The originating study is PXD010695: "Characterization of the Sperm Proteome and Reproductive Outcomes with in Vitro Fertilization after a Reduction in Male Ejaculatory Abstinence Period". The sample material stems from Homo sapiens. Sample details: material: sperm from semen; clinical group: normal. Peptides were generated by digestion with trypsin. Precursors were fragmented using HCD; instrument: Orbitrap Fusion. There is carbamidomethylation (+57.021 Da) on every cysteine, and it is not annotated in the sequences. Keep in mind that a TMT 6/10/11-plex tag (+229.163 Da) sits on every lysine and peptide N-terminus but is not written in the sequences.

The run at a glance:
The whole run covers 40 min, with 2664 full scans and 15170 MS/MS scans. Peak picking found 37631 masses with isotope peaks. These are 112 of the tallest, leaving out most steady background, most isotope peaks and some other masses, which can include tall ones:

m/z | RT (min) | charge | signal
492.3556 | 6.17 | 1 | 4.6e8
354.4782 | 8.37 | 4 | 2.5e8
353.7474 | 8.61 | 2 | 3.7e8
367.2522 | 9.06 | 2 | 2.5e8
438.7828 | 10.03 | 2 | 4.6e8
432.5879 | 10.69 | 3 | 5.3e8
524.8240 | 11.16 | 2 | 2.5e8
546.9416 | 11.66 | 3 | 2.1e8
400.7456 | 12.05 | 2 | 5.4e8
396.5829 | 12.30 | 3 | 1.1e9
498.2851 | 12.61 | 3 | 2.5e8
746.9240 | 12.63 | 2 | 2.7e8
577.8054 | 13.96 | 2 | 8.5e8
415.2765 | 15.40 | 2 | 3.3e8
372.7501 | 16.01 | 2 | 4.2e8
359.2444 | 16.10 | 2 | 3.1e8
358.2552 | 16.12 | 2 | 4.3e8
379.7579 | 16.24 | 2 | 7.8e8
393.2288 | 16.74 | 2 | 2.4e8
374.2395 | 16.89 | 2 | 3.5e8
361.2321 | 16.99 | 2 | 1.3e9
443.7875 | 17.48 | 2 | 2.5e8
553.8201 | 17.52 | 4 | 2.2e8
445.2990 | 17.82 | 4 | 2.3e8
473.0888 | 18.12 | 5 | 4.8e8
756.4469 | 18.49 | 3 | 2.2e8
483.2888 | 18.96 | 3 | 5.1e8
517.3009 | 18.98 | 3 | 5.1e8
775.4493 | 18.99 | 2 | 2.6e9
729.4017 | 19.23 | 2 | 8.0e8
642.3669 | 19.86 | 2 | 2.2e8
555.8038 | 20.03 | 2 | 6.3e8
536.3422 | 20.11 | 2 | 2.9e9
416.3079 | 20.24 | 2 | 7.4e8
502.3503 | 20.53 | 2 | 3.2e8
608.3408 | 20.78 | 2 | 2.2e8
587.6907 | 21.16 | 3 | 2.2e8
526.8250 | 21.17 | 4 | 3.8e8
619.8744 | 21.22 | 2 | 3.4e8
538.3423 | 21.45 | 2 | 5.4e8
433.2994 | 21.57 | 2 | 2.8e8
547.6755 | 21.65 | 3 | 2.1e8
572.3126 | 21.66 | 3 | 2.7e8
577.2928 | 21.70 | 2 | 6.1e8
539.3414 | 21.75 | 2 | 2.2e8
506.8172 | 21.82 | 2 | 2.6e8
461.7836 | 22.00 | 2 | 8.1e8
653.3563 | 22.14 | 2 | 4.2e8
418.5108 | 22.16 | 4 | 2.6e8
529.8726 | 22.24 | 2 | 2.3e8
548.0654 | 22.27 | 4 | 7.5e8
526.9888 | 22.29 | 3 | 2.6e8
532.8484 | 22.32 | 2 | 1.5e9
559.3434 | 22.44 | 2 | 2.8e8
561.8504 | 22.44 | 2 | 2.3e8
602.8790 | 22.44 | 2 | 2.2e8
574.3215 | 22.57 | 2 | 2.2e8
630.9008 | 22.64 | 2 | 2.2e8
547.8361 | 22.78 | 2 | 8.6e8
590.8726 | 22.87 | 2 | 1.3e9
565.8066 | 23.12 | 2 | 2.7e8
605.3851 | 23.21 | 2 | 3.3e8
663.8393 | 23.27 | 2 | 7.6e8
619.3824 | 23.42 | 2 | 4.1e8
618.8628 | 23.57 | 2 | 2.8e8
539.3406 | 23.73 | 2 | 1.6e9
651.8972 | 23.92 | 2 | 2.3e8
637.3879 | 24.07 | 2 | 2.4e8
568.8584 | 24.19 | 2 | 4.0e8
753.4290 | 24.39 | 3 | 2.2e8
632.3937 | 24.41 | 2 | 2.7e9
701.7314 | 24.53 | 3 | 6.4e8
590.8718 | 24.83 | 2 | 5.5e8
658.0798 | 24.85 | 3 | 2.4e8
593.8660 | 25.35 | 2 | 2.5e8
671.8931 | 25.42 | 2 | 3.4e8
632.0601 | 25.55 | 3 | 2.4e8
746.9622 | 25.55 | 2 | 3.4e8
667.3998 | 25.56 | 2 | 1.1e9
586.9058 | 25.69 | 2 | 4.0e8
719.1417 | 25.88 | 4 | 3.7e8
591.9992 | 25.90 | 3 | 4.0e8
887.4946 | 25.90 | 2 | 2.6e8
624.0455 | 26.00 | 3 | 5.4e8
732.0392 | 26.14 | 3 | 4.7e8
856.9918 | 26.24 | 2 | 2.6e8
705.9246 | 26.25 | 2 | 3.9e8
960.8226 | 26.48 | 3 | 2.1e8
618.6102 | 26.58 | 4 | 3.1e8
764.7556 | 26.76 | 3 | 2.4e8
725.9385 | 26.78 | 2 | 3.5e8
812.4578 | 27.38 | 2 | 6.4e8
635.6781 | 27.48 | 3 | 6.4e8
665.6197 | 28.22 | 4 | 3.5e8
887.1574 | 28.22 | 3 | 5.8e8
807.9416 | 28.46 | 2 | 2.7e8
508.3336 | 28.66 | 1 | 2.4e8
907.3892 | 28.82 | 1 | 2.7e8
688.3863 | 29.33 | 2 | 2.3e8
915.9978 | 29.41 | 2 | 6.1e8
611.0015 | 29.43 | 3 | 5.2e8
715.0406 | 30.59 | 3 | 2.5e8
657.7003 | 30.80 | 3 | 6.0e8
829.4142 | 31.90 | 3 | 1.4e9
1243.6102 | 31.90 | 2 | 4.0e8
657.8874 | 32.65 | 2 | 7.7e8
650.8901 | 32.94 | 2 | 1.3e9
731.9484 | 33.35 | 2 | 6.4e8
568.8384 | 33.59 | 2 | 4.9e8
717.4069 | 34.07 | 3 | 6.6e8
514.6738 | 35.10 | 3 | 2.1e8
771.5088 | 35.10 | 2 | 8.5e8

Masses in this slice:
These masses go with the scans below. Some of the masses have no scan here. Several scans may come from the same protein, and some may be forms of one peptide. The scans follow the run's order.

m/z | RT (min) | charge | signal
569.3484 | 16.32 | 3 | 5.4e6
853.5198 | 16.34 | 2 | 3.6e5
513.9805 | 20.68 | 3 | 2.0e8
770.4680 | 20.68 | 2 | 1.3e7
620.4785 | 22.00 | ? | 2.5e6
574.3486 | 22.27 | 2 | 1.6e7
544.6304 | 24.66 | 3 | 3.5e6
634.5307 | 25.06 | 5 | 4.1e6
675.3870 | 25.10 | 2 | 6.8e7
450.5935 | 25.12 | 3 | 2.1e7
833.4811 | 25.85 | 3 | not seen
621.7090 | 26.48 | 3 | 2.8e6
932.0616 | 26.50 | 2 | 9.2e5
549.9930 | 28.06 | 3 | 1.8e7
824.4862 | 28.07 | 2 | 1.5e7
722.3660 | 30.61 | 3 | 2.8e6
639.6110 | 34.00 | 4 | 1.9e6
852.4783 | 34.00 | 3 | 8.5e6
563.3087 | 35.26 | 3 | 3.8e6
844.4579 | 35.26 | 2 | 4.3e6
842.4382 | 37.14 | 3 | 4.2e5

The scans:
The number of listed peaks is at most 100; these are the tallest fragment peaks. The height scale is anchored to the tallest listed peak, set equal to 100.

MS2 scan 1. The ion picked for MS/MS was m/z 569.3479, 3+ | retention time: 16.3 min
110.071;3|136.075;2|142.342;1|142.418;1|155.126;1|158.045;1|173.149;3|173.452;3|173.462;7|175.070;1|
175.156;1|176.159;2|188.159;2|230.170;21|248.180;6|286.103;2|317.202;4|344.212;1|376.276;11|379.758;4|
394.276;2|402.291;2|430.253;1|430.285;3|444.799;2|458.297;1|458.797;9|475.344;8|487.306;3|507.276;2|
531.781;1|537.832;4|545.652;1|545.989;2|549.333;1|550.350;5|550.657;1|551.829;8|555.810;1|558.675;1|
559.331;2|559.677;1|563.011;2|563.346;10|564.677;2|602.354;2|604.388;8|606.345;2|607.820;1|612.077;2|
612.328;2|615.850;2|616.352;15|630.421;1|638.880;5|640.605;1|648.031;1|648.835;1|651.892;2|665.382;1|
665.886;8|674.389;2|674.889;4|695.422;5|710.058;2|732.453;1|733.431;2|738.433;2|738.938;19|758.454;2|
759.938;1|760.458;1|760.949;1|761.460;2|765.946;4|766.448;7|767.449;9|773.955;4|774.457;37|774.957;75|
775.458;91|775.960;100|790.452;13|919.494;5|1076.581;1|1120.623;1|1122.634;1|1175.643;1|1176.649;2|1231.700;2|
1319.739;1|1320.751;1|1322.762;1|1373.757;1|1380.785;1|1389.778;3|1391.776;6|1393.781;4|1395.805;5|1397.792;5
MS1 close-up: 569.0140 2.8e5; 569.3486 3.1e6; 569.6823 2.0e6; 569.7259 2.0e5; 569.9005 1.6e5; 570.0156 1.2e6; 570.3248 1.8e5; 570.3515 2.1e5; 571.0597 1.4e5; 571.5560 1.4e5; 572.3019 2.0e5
Matches:
1) SIKEGEEVK (prob. 99%)
Matched peaks:
376.276  y(1)
475.344  y(2)
604.388  y(3)
733.431  y(4)
790.452  y(5)
919.494  y(6)
638.880  y(7) 2+
695.422  y(8) 2+
317.202  b(1)
430.285  b(2)
394.276  b(3) 2+
458.797  b(4) 2+
487.306  b(5) 2+
551.829  b(6) 2+
1231.700  b(7)
616.352  b(7) 2+
665.886  b(8) 2+
402.291  a(2)
563.346  parent-H2O 3+
230.170  whole tag

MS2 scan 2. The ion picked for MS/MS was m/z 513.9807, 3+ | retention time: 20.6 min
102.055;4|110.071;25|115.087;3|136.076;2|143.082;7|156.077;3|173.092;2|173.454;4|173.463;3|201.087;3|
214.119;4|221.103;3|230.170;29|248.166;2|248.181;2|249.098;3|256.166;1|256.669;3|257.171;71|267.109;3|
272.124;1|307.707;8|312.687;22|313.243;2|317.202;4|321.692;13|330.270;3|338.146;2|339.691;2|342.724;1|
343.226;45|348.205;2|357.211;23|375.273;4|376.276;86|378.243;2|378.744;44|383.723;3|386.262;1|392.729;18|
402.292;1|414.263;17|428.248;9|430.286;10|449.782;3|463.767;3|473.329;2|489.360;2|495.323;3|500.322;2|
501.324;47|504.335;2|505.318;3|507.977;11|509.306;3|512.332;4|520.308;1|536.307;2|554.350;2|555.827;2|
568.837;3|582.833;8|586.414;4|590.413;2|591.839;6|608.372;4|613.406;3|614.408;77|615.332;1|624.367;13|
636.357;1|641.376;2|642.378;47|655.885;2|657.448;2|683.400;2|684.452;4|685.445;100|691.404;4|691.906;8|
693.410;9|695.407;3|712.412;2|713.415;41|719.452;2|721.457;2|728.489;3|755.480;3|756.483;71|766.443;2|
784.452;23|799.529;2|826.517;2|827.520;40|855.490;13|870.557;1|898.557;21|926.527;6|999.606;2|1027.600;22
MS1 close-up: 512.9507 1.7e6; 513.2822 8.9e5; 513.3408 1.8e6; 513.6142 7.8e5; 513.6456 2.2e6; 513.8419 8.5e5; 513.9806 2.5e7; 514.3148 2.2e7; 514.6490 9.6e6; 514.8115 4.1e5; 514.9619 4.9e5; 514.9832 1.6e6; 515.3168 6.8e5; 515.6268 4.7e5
Matches:
1) SLALAAAAEHK (prob. 99%)
Matched peaks:
376.276  y(1)
257.171  y(2) 2+
642.378  y(3)
321.692  y(3) 2+
713.415  y(4)
357.211  y(4) 2+
784.452  y(5)
392.729  y(5) 2+
855.490  y(6)
428.248  y(6) 2+
926.527  y(7)
463.767  y(7) 2+
520.308  y(8) 2+
555.827  y(9) 2+
317.202  b(1)
430.286  b(2)
501.324  b(3)
614.408  b(4)
685.445  b(5)
756.483  b(6)
827.520  b(7)
898.557  b(8)
1027.600  b(9)
582.833  b(10) 2+
495.323  y(2)-H2O
624.367  y(3)-H2O
312.687  y(3)-H2O 2+
695.407  y(4)-H2O
348.205  y(4)-H2O 2+
766.443  y(5)-H2O
383.723  y(5)-H2O 2+
402.292  a(2)
473.329  a(3)
586.414  a(4)
657.448  a(5)
728.489  a(6)
799.529  a(7)
870.557  a(8)
999.606  a(9)
507.977  parent-H2O 3+
115.087  int AA-CO
143.082  int AA
173.092  int AE-CO
201.087  int AE
214.119  int AAA
249.098  int EH-H2O
256.166  int ALA
267.109  int EH
272.124  int AAE
338.146  int AEH
102.055  E immonium
110.071  H immonium
230.170  whole tag

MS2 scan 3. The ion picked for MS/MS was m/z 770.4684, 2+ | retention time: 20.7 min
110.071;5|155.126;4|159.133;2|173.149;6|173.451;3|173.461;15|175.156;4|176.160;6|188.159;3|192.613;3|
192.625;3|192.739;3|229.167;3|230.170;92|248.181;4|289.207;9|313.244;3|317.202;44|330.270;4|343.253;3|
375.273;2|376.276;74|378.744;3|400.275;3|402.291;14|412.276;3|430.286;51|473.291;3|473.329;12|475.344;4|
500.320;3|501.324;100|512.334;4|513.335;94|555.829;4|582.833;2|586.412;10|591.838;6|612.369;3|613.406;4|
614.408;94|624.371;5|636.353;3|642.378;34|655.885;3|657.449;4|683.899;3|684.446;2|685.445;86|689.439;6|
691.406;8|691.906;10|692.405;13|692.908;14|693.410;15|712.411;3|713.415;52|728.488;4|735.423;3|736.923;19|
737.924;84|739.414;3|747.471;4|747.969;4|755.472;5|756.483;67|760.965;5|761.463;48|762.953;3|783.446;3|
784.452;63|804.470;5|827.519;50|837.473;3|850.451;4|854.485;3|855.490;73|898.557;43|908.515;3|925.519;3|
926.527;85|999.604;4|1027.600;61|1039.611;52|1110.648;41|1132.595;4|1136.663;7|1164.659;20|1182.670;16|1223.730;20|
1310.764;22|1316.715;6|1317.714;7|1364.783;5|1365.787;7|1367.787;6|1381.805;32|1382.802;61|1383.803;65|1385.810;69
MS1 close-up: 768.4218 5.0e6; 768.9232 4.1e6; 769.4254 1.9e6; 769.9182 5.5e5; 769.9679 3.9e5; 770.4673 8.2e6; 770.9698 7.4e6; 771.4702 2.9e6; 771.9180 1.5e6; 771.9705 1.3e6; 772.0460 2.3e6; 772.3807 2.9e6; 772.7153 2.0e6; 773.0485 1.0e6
Same neutral mass as scan 2, in a different charge state and at about the same time. Recurring here: scan 2's b(10) 2+, y(1), y(3), y(4), y(5), y(6), y(7) and y(9) 2+.
Matches:
1) SLALAAAAEHK (prob. 99%)
Matched peaks:
376.276  y(1)
513.335  y(2)
642.378  y(3)
713.415  y(4)
784.452  y(5)
855.490  y(6)
926.527  y(7)
1039.611  y(8)
1110.648  y(9)
555.829  y(9) 2+
1223.730  y(10)
612.369  y(10) 2+
317.202  b(1)
430.286  b(2)
501.324  b(3)
614.408  b(4)
685.445  b(5)
756.483  b(6)
827.519  b(7)
898.557  b(8)
1027.600  b(9)
1164.659  b(10)
582.833  b(10) 2+
624.371  y(3)-H2O
837.473  y(6)-H2O
908.515  y(7)-H2O
412.276  b(2)-H2O
289.207  a(1)
402.291  a(2)
473.329  a(3)
586.412  a(4)
657.449  a(5)
728.488  a(6)
999.604  a(9)
1136.663  a(10)
761.463  parent-H2O 2+
110.071  H immonium
230.170  whole tag

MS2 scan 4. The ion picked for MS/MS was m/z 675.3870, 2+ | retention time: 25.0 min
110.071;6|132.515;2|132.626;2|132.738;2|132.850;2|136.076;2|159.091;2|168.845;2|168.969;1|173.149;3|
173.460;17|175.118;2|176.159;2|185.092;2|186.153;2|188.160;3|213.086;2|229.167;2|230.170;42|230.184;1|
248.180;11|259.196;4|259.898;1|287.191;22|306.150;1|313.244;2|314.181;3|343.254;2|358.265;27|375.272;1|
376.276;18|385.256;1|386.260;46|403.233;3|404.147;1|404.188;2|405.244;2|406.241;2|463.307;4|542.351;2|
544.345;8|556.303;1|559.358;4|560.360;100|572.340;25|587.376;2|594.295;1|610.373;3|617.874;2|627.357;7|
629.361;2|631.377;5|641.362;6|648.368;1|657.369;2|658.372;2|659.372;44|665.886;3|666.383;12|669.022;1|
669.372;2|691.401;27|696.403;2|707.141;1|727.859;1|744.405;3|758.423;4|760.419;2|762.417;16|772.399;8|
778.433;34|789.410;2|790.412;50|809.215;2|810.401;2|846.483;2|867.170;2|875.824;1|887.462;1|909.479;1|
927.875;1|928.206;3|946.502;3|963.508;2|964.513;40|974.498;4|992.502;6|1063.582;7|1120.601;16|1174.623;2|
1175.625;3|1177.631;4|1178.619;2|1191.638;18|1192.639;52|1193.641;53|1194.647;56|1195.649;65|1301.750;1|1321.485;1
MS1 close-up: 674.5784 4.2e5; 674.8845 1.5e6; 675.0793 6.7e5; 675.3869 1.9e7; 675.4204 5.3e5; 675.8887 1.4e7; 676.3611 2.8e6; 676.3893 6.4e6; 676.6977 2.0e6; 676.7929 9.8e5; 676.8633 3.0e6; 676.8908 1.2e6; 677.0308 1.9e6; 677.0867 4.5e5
Matches:
1) GVWSMPSK (prob. 99%)
Matched peaks:
376.276  y(1)
463.307  y(2)
560.360  y(3)
691.401  y(4)
778.433  y(5)
964.513  y(6)
1063.582  y(7)
287.191  b(1)
386.260  b(2)
572.340  b(3)
659.372  b(4)
790.412  b(5)
887.462  b(6)
974.498  b(7)
542.351  y(3)-H2O
760.419  y(5)-H2O
946.502  y(6)-H2O
641.362  b(4)-H2O
772.399  b(5)-H2O
259.196  a(1)
358.265  a(2)
544.345  a(3)
631.377  a(4)
762.417  a(5)
666.383  parent-H2O 2+
185.092  int PS
159.091  W immonium
230.170  whole tag

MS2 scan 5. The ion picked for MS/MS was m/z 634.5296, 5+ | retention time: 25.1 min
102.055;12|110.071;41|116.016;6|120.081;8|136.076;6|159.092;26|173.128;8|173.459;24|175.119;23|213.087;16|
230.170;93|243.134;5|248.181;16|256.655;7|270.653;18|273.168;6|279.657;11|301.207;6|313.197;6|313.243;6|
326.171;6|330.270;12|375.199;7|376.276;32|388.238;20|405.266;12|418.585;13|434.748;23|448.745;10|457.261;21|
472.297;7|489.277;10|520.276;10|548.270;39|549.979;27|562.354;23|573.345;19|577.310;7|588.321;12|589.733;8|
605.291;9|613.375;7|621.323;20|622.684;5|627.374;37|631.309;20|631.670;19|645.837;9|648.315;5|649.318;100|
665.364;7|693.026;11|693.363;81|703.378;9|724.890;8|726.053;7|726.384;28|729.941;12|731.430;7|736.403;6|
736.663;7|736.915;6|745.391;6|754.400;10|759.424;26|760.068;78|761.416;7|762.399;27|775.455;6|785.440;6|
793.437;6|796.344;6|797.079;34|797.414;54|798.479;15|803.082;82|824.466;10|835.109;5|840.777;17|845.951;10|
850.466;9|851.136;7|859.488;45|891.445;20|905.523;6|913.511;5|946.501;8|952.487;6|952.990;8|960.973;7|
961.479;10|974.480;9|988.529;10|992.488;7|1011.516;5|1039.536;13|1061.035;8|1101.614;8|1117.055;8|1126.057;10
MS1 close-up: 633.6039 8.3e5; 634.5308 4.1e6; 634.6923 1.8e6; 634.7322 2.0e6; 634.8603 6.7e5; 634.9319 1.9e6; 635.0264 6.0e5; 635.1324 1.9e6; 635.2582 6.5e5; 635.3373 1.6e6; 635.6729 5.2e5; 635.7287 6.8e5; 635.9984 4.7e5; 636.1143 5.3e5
Matches:
1) ASCTLETVWEDKHKYEEAER (prob. 99%)
Matched peaks:
175.119  y(1)
375.199  y(3)
796.344  y(6)
577.310  y(7) 2+
645.837  y(8) 2+
824.466  y(9) 2+
549.979  y(9) 3+
588.321  y(10) 3+
946.501  y(11) 2+
1039.536  y(12) 2+
693.363  y(12) 3+
726.384  y(13) 3+
760.068  y(14) 3+
803.082  y(15) 3+
840.777  y(16) 3+
301.207  b(1)
388.238  b(2)
548.270  b(3)
649.318  b(4)
762.399  b(5)
891.445  b(6)
992.488  b(7)
631.309  b(4)-H2O
974.480  b(7)-H2O
520.276  a(3)
621.323  a(4)
243.134  int LE
102.055  E immonium
110.071  H immonium
136.076  Y immonium
159.092  W immonium
230.170  whole tag

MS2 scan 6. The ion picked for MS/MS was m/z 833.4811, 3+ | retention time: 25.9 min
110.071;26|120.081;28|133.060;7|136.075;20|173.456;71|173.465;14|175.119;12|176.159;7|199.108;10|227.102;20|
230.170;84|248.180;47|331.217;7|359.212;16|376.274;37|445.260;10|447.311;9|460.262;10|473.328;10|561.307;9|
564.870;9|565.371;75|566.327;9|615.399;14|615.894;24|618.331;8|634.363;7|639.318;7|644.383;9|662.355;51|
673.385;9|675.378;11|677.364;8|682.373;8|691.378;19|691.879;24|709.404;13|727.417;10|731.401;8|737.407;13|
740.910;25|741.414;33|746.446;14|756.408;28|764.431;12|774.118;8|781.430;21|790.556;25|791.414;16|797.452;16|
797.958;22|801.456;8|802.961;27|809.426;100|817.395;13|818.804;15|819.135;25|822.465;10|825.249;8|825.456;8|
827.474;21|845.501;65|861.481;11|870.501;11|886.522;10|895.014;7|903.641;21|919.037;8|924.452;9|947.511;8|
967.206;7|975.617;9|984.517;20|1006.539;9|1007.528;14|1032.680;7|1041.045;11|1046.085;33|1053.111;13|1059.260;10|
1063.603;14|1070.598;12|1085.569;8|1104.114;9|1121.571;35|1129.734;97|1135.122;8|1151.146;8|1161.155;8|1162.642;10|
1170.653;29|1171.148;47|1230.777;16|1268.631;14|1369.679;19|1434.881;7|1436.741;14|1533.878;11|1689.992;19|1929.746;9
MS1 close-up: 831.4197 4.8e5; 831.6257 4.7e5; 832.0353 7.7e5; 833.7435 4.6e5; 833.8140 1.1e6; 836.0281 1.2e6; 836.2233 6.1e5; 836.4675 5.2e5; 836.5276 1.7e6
Matches:
1) ETTTFPTGGFTPEIGKK (prob. 99%)
Matched peaks:
376.274  y(1)
790.556  y(3)
903.641  y(4)
1032.680  y(5)
1129.734  y(6)
565.371  y(6) 2+
1230.777  y(7)
615.894  y(7) 2+
1434.881  y(9)
746.446  y(10) 2+
1689.992  y(12)
845.501  y(12) 2+
919.037  y(13) 2+
1070.598  y(16) 2+
359.212  b(1)
460.262  b(2)
561.307  b(3)
662.355  b(4)
809.426  b(5)
1007.528  b(7)
1121.571  b(9)
1268.631  b(10)
1369.679  b(11)
791.414  b(5)-H2O
331.217  a(1)
634.363  a(4)
781.430  a(5)
827.474  parent-H2O 3+
120.081  F immonium
230.170  whole tag

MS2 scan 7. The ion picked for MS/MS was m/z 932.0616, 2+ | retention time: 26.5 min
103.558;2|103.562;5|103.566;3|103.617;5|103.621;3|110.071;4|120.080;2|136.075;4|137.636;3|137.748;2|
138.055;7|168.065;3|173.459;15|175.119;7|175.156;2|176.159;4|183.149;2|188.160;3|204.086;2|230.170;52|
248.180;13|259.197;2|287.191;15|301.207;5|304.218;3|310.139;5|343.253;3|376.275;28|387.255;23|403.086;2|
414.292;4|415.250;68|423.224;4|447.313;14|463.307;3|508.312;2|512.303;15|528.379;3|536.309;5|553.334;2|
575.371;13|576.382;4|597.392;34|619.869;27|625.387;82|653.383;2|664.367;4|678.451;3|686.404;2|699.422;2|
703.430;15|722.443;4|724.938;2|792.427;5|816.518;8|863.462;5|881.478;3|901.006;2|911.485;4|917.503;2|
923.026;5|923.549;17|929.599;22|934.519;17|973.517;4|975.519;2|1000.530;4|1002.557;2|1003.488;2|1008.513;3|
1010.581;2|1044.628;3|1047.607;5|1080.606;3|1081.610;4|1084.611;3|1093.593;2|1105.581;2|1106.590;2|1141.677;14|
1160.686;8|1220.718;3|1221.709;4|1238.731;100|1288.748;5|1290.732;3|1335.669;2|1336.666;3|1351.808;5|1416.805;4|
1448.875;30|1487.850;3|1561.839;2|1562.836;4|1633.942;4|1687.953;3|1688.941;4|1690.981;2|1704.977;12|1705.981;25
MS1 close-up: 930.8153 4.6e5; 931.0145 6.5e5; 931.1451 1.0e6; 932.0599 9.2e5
Matches:
1) GQPLPPDLLQQAK (prob. 99%)
Matched peaks:
376.275  y(1)
447.313  y(2)
575.371  y(3)
703.430  y(4)
816.518  y(5)
929.599  y(6)
1044.628  y(7)
1141.677  y(8)
1238.731  y(9)
619.869  y(9) 2+
1351.808  y(10)
1448.875  y(11)
724.938  y(11) 2+
287.191  b(1)
415.250  b(2)
512.303  b(3)
625.387  b(4)
722.443  b(5)
934.519  b(7)
1047.607  b(8)
1160.686  b(9)
1288.748  b(10)
1416.805  b(11)
1487.850  b(12)
686.404  y(4)-NH3
1220.718  y(9)-H2O
1221.709  y(9)-NH3
259.197  a(1)
387.255  a(2)
597.392  a(4)
923.549  parent-NH3 2+
310.139  int PPD
423.224  int LPPD
536.309  int PPDLL
664.367  int PPDLLQ
230.170  whole tag

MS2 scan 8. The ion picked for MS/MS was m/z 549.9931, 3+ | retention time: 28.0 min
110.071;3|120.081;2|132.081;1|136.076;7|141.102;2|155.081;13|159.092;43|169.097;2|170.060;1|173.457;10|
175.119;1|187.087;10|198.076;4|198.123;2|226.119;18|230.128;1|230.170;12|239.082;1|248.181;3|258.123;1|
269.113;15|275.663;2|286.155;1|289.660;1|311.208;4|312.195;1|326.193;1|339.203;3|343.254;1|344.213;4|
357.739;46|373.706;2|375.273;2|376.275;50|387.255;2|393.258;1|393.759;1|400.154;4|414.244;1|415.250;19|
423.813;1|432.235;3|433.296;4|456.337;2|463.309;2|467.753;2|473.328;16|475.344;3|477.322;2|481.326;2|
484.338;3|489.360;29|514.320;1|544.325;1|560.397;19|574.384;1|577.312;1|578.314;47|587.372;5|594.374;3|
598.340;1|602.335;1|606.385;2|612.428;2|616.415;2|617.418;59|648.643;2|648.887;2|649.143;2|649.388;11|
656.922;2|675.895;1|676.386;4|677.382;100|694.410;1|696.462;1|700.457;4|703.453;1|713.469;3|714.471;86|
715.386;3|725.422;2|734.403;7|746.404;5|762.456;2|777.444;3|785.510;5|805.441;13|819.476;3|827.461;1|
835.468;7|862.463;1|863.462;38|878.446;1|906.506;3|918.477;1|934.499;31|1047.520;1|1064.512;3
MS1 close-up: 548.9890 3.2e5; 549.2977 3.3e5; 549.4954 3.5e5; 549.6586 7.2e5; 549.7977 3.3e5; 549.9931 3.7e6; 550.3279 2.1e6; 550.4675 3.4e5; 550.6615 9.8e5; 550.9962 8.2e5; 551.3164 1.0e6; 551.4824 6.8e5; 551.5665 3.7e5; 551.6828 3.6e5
Matches:
1) NAYVWAPGALK (prob. 99%)
Matched peaks:
376.275  y(1)
489.360  y(2)
560.397  y(3)
617.418  y(4)
714.471  y(5)
357.739  y(5) 2+
785.510  y(6)
393.258  y(6) 2+
344.213  b(1)
415.250  b(2)
578.314  b(3)
677.382  b(4)
863.462  b(5)
934.499  b(6)
387.255  a(2)
649.388  a(4)
835.468  a(5)
906.506  a(6)
141.102  int AP-CO
155.081  int PG
169.097  int AP
226.119  int APG
230.128  int WA-CO
258.123  int WA
286.155  int VW
339.203  int PGAL
136.076  Y immonium
159.092  W immonium
230.170  whole tag
393.759  y(6) 2+ isotope

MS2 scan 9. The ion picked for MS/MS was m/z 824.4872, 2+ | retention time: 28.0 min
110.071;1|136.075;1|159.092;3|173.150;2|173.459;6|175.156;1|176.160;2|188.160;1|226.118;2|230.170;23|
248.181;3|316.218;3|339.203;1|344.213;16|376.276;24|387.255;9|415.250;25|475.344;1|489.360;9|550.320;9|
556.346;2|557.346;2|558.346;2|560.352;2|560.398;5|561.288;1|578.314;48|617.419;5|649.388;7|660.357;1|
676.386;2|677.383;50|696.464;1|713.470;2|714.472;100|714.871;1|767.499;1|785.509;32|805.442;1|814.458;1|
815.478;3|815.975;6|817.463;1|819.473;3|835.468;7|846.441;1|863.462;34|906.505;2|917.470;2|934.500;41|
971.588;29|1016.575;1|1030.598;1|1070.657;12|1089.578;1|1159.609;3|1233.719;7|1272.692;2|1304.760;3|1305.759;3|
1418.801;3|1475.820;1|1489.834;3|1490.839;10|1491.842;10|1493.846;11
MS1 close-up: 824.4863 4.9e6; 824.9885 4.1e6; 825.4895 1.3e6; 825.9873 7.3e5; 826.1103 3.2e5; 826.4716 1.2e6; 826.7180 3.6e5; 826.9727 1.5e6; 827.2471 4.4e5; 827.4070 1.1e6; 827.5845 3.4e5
The same neutral mass as scan 8, at another charge and at about the same time. The peaks in common include scan 8's b(5), b(6), y(1), y(2), y(3), y(4), y(5) and y(6).
Matches:
1) NAYVWAPGALK (prob. 99%)
Matched peaks:
376.276  y(1)
489.360  y(2)
560.398  y(3)
617.419  y(4)
714.472  y(5)
785.509  y(6)
971.588  y(7)
1070.657  y(8)
1233.719  y(9)
1304.760  y(10)
344.213  b(1)
415.250  b(2)
578.314  b(3)
677.383  b(4)
863.462  b(5)
934.500  b(6)
1159.609  b(9)
1272.692  b(10)
561.288  b(3)-NH3
660.357  b(4)-NH3
846.441  b(5)-NH3
917.470  b(6)-NH3
316.218  a(1)
387.255  a(2)
550.320  a(3)
649.388  a(4)
835.468  a(5)
906.505  a(6)
815.478  parent-H2O 2+
815.975  parent-NH3 2+
226.118  int APG
339.203  int PGAL
136.075  Y immonium
159.092  W immonium
230.170  whole tag
1305.759  y(10) isotope

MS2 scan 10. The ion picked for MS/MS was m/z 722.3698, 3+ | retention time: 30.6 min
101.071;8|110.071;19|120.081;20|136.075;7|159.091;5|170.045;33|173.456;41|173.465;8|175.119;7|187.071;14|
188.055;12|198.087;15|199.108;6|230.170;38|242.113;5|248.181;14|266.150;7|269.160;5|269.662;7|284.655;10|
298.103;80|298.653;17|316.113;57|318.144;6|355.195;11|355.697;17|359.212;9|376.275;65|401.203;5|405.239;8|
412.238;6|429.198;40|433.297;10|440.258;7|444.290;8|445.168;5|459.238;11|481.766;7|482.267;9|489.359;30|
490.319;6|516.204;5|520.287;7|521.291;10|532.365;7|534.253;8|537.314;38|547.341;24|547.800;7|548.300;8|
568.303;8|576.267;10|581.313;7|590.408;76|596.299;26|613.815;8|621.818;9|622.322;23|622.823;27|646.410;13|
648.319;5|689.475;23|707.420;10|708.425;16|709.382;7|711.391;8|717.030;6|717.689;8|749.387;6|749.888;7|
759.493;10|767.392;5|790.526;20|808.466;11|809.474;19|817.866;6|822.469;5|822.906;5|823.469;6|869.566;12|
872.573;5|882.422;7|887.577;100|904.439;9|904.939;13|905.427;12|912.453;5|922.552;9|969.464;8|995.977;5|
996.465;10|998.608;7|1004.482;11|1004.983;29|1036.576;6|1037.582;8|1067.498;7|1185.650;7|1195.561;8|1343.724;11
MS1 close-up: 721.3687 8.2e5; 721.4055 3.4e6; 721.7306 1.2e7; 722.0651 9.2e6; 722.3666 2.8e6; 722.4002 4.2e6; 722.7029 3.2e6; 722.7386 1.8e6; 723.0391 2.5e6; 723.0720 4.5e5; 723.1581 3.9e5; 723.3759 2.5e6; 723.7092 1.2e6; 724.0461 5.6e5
Matches: no peptide assigned
Some peaks fit a peptide that may have been co-isolated: DNHLLGTFDLTGIPPAPR (3+), giving y(1) 175.119, y(4) 440.258, b(2) 459.238, y(5) 537.314, b(3) 596.299, y(7) 707.420, b(4) 709.382, y(8) 808.466, b(5) 822.469, y(10) 1036.576

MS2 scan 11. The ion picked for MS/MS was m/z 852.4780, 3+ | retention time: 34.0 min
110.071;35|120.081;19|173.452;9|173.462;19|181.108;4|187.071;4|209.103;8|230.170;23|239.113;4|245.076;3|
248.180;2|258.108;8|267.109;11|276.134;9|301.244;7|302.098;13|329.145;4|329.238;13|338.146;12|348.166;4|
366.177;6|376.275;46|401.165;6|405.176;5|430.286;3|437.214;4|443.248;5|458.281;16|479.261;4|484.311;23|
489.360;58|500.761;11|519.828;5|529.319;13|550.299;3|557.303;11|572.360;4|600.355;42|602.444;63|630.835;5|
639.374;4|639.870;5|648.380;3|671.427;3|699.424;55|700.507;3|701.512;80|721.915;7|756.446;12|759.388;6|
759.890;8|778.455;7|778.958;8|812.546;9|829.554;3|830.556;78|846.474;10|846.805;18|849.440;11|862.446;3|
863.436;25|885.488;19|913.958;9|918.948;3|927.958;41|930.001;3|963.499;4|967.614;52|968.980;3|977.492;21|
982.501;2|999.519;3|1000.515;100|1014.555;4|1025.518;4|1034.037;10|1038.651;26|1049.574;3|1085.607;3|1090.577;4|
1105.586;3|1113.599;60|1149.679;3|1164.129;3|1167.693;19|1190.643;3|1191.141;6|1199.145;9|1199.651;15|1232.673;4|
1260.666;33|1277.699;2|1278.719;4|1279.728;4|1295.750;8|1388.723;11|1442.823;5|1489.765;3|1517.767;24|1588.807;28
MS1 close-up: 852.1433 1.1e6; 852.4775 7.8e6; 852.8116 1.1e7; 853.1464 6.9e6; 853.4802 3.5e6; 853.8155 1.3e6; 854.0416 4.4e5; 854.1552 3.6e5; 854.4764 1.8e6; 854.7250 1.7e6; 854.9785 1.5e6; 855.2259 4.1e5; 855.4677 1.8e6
Matches:
1) VEAAVGEDLFQEAHEVILK (prob. 99%)
Matched peaks:
376.275  y(1)
489.360  y(2)
602.444  y(3)
701.512  y(4)
830.556  y(5)
967.614  y(6)
484.311  y(6) 2+
1038.651  y(7)
519.828  y(7) 2+
1167.693  y(8)
1295.750  y(9)
648.380  y(9) 2+
1442.823  y(10)
721.915  y(10) 2+
778.455  y(11) 2+
1049.574  y(17) 2+
329.238  b(1)
458.281  b(2)
529.319  b(3)
600.355  b(4)
699.424  b(5)
756.446  b(6)
885.488  b(7)
1000.515  b(8)
1113.599  b(9)
1260.666  b(10)
1388.723  b(11)
1517.767  b(12)
1588.807  b(13)
863.436  b(14) 2+
927.958  b(15) 2+
977.492  b(16) 2+
1034.037  b(17) 2+
1090.577  b(18) 2+
812.546  y(5)-H2O
1149.679  y(8)-H2O
1278.719  y(9)-NH3
639.374  y(9)-H2O 2+
639.870  y(9)-NH3 2+
1105.586  y(18)-NH3 2+
982.501  b(8)-H2O
918.948  b(15)-H2O 2+
968.980  b(16)-NH3 2+
1025.518  b(17)-NH3 2+
301.244  a(1)
430.286  a(2)
572.360  a(4)
671.427  a(5)
1085.607  a(9)
1232.673  a(10)
1489.765  a(12)
846.474  parent-H2O 3+
846.805  parent-NH3 3+
181.108  int AH-CO
187.071  int GE
209.103  int AH
239.113  int HE-CO
245.076  int ED
258.108  int QE
267.109  int HE
276.134  int FQ
302.098  int GED
329.145  int QEA
338.146  int EAH
348.166  int HEV-H2O
366.177  int HEV
401.165  int VGED
405.176  int FQE
437.214  int AHEV
479.261  int HEVI
110.071  H immonium
120.081  F immonium
230.170  whole tag
778.958  y(11) 2+ isotope
1279.728  y(9)-NH3 isotope

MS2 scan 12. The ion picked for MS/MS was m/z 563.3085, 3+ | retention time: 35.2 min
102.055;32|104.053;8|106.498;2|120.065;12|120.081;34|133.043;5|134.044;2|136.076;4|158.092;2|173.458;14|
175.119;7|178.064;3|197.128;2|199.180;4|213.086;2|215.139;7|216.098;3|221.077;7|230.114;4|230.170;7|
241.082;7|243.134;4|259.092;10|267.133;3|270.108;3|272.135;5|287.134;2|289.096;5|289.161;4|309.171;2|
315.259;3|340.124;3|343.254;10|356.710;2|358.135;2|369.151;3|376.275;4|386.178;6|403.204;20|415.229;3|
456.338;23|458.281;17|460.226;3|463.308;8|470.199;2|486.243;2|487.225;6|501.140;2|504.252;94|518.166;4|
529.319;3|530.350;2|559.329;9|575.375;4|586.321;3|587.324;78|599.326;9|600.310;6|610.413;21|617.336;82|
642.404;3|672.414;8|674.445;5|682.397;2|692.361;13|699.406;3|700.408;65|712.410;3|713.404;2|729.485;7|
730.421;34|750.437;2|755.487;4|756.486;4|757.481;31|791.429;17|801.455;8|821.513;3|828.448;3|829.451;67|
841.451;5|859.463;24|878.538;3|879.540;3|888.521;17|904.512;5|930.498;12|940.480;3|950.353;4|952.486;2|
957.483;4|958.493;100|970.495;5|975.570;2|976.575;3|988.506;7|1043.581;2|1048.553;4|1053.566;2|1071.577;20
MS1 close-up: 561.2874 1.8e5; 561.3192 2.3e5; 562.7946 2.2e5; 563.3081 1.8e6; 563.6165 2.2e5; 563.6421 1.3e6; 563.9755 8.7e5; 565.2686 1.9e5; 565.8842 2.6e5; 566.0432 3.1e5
Matches:
1) LDELEELLTNNR (prob. 99%)
Matched peaks:
175.119  y(1)
289.161  y(2)
403.204  y(3)
504.252  y(4)
617.336  y(5)
309.171  y(5) 2+
730.421  y(6)
859.463  y(7)
988.506  y(8)
343.254  b(1)
458.281  b(2)
587.324  b(3)
700.408  b(4)
829.451  b(5)
958.493  b(6)
1071.577  b(7)
158.092  y(1)-NH3
272.135  y(2)-NH3
386.178  y(3)-NH3
486.243  y(4)-H2O
487.225  y(4)-NH3
599.326  y(5)-H2O
600.310  y(5)-NH3
712.410  y(6)-H2O
356.710  y(6)-H2O 2+
841.451  y(7)-H2O
970.495  y(8)-H2O
682.397  b(4)-H2O
940.480  b(6)-H2O
1053.566  b(7)-H2O
315.259  a(1)
559.329  a(3)
672.414  a(4)
801.455  a(5)
930.498  a(6)
1043.581  a(7)
197.128  int LT-H2O
215.139  int LT
216.098  int TN
241.082  int EE-H2O
243.134  int EL
259.092  int EE
102.055  E immonium
230.170  whole tag

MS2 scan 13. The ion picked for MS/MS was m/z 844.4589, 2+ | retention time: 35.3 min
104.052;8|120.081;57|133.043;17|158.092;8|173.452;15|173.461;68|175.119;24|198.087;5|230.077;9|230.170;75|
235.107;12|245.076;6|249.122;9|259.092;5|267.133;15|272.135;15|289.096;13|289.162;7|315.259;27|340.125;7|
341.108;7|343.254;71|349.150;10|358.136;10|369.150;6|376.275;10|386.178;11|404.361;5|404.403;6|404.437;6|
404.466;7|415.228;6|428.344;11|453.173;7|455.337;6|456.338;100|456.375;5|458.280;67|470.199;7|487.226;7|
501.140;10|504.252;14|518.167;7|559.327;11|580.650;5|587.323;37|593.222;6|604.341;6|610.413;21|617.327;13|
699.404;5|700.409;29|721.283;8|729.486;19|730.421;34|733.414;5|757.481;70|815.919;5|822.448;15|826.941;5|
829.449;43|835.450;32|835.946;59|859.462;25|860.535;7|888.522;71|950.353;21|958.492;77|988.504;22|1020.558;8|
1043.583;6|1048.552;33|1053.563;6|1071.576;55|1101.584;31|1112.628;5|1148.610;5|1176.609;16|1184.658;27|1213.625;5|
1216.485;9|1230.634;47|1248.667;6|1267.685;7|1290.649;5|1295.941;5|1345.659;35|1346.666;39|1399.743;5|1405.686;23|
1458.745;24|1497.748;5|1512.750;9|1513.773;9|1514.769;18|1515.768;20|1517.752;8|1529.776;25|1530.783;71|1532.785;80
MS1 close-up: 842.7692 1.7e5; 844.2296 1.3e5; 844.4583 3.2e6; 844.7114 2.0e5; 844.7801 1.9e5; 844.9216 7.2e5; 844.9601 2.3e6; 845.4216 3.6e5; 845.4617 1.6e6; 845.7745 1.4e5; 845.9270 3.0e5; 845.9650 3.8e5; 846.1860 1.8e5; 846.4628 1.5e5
Same neutral mass as scan 12, at another charge and at about the same time. Recurring here: scan 12's b(6), b(7), y(1), y(2), y(4), y(6), y(7) and y(8).
Matches:
1) LDELEELLTNNR (prob. 99%)
Matched peaks:
175.119  y(1)
289.162  y(2)
504.252  y(4)
730.421  y(6)
859.462  y(7)
988.504  y(8)
1101.584  y(9)
1230.634  y(10)
1345.659  y(11)
343.254  b(1)
458.280  b(2)
587.323  b(3)
700.409  b(4)
829.449  b(5)
958.492  b(6)
1071.576  b(7)
1184.658  b(8)
1399.743  b(10)
158.092  y(1)-NH3
272.135  y(2)-NH3
386.178  y(3)-NH3
487.226  y(4)-NH3
1053.563  b(7)-H2O
315.259  a(1)
559.327  a(3)
1043.583  a(7)
835.450  parent-H2O 2+
835.946  parent-NH3 2+
245.076  int DE
259.092  int EE
230.170  whole tag
1346.666  y(11) isotope

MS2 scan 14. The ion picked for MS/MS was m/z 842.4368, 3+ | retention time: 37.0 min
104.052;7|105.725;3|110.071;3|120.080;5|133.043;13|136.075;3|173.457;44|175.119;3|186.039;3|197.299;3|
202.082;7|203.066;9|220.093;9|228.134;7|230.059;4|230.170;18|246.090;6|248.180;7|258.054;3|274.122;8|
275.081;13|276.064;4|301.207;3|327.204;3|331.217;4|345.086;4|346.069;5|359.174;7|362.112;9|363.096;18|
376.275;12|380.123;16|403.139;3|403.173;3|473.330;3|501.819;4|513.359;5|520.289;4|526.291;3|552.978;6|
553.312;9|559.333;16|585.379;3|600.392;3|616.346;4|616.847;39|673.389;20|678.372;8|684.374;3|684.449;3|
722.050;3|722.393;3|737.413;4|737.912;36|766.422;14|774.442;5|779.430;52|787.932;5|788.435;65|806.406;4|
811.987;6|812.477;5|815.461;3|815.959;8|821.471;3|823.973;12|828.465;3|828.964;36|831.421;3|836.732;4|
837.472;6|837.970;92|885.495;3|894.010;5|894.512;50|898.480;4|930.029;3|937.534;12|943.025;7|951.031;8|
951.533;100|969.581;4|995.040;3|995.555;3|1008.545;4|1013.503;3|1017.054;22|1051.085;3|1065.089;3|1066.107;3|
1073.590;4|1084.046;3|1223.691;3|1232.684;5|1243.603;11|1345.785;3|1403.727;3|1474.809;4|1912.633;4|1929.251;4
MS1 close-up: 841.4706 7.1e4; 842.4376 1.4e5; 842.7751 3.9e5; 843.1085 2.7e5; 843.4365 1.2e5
Matches:
1) TSNKIDDIETVINMLCNS (prob. 99%)
Matched peaks:
220.093  y(2)
380.123  y(3)
331.217  b(1)
501.819  b(5) 2+
559.333  b(6) 2+
1232.684  b(7)
616.847  b(7) 2+
1345.785  b(8)
673.389  b(8) 2+
1474.809  b(9)
737.912  b(9) 2+
788.435  b(10) 2+
837.970  b(11) 2+
894.512  b(12) 2+
951.533  b(13) 2+
1017.054  b(14) 2+
1073.590  b(15) 2+
202.082  y(2)-H2O
203.066  y(2)-NH3
362.112  y(3)-H2O
363.096  y(3)-NH3
779.430  b(10)-H2O 2+
828.964  b(11)-H2O 2+
943.025  b(13)-NH3 2+
1008.545  b(14)-NH3 2+
1065.089  b(15)-NH3 2+
228.134  int IN
246.090  int NM
274.122  int LC
275.081  int CN
327.204  int VIN
359.174  int INM
104.052  M immonium
133.043  C(cam) immonium
230.170  whole tag

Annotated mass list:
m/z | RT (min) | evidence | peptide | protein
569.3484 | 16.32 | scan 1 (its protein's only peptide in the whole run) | SIKEGEEVK | CATIP (rests on one peptide)
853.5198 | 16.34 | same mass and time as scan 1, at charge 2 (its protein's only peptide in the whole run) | SIKEGEEVK | CATIP (rests on one peptide)
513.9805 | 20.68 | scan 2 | SLALAAAAEHK | SPESP1
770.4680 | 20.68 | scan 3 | SLALAAAAEHK | SPESP1
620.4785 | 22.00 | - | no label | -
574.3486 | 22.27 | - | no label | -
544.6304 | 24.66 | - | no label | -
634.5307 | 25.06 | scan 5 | ASCTLETVWEDKHKYEEAER | EEF1D
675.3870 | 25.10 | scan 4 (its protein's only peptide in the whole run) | GVWSMPSK | ABHD10 (rests on one peptide)
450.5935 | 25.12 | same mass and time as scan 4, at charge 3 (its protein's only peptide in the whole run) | GVWSMPSK | ABHD10 (rests on one peptide)
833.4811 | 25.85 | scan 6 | ETTTFPTGGFTPEIGKK | SPESP1
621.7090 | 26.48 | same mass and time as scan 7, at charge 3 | GQPLPPDLLQQAK | CAD
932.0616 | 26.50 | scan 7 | GQPLPPDLLQQAK | CAD
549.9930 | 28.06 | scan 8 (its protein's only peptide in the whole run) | NAYVWAPGALK | EDDM3A (rests on one peptide)
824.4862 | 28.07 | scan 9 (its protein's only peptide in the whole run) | NAYVWAPGALK | EDDM3A (rests on one peptide)
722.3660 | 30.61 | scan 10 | no label | -
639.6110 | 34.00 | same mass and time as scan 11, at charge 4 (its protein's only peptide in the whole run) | VEAAVGEDLFQEAHEVILK | GSTT1 (rests on one peptide)
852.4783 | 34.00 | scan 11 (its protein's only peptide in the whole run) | VEAAVGEDLFQEAHEVILK | GSTT1 (rests on one peptide)
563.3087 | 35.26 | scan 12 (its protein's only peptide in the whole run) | LDELEELLTNNR | NDUFS2 (rests on one peptide)
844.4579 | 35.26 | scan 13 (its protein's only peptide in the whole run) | LDELEELLTNNR | NDUFS2 (rests on one peptide)
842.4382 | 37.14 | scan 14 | TSNKIDDIETVINMLCNS | SPESP1

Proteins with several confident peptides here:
- Scans 2, 3, 6 and 14: 3 peptides of Sperm equatorial segment protein 1 (SPESP1, Q6UW49). These scans cover residues 97-113, 264-274 and 289-306 of its 350 residues.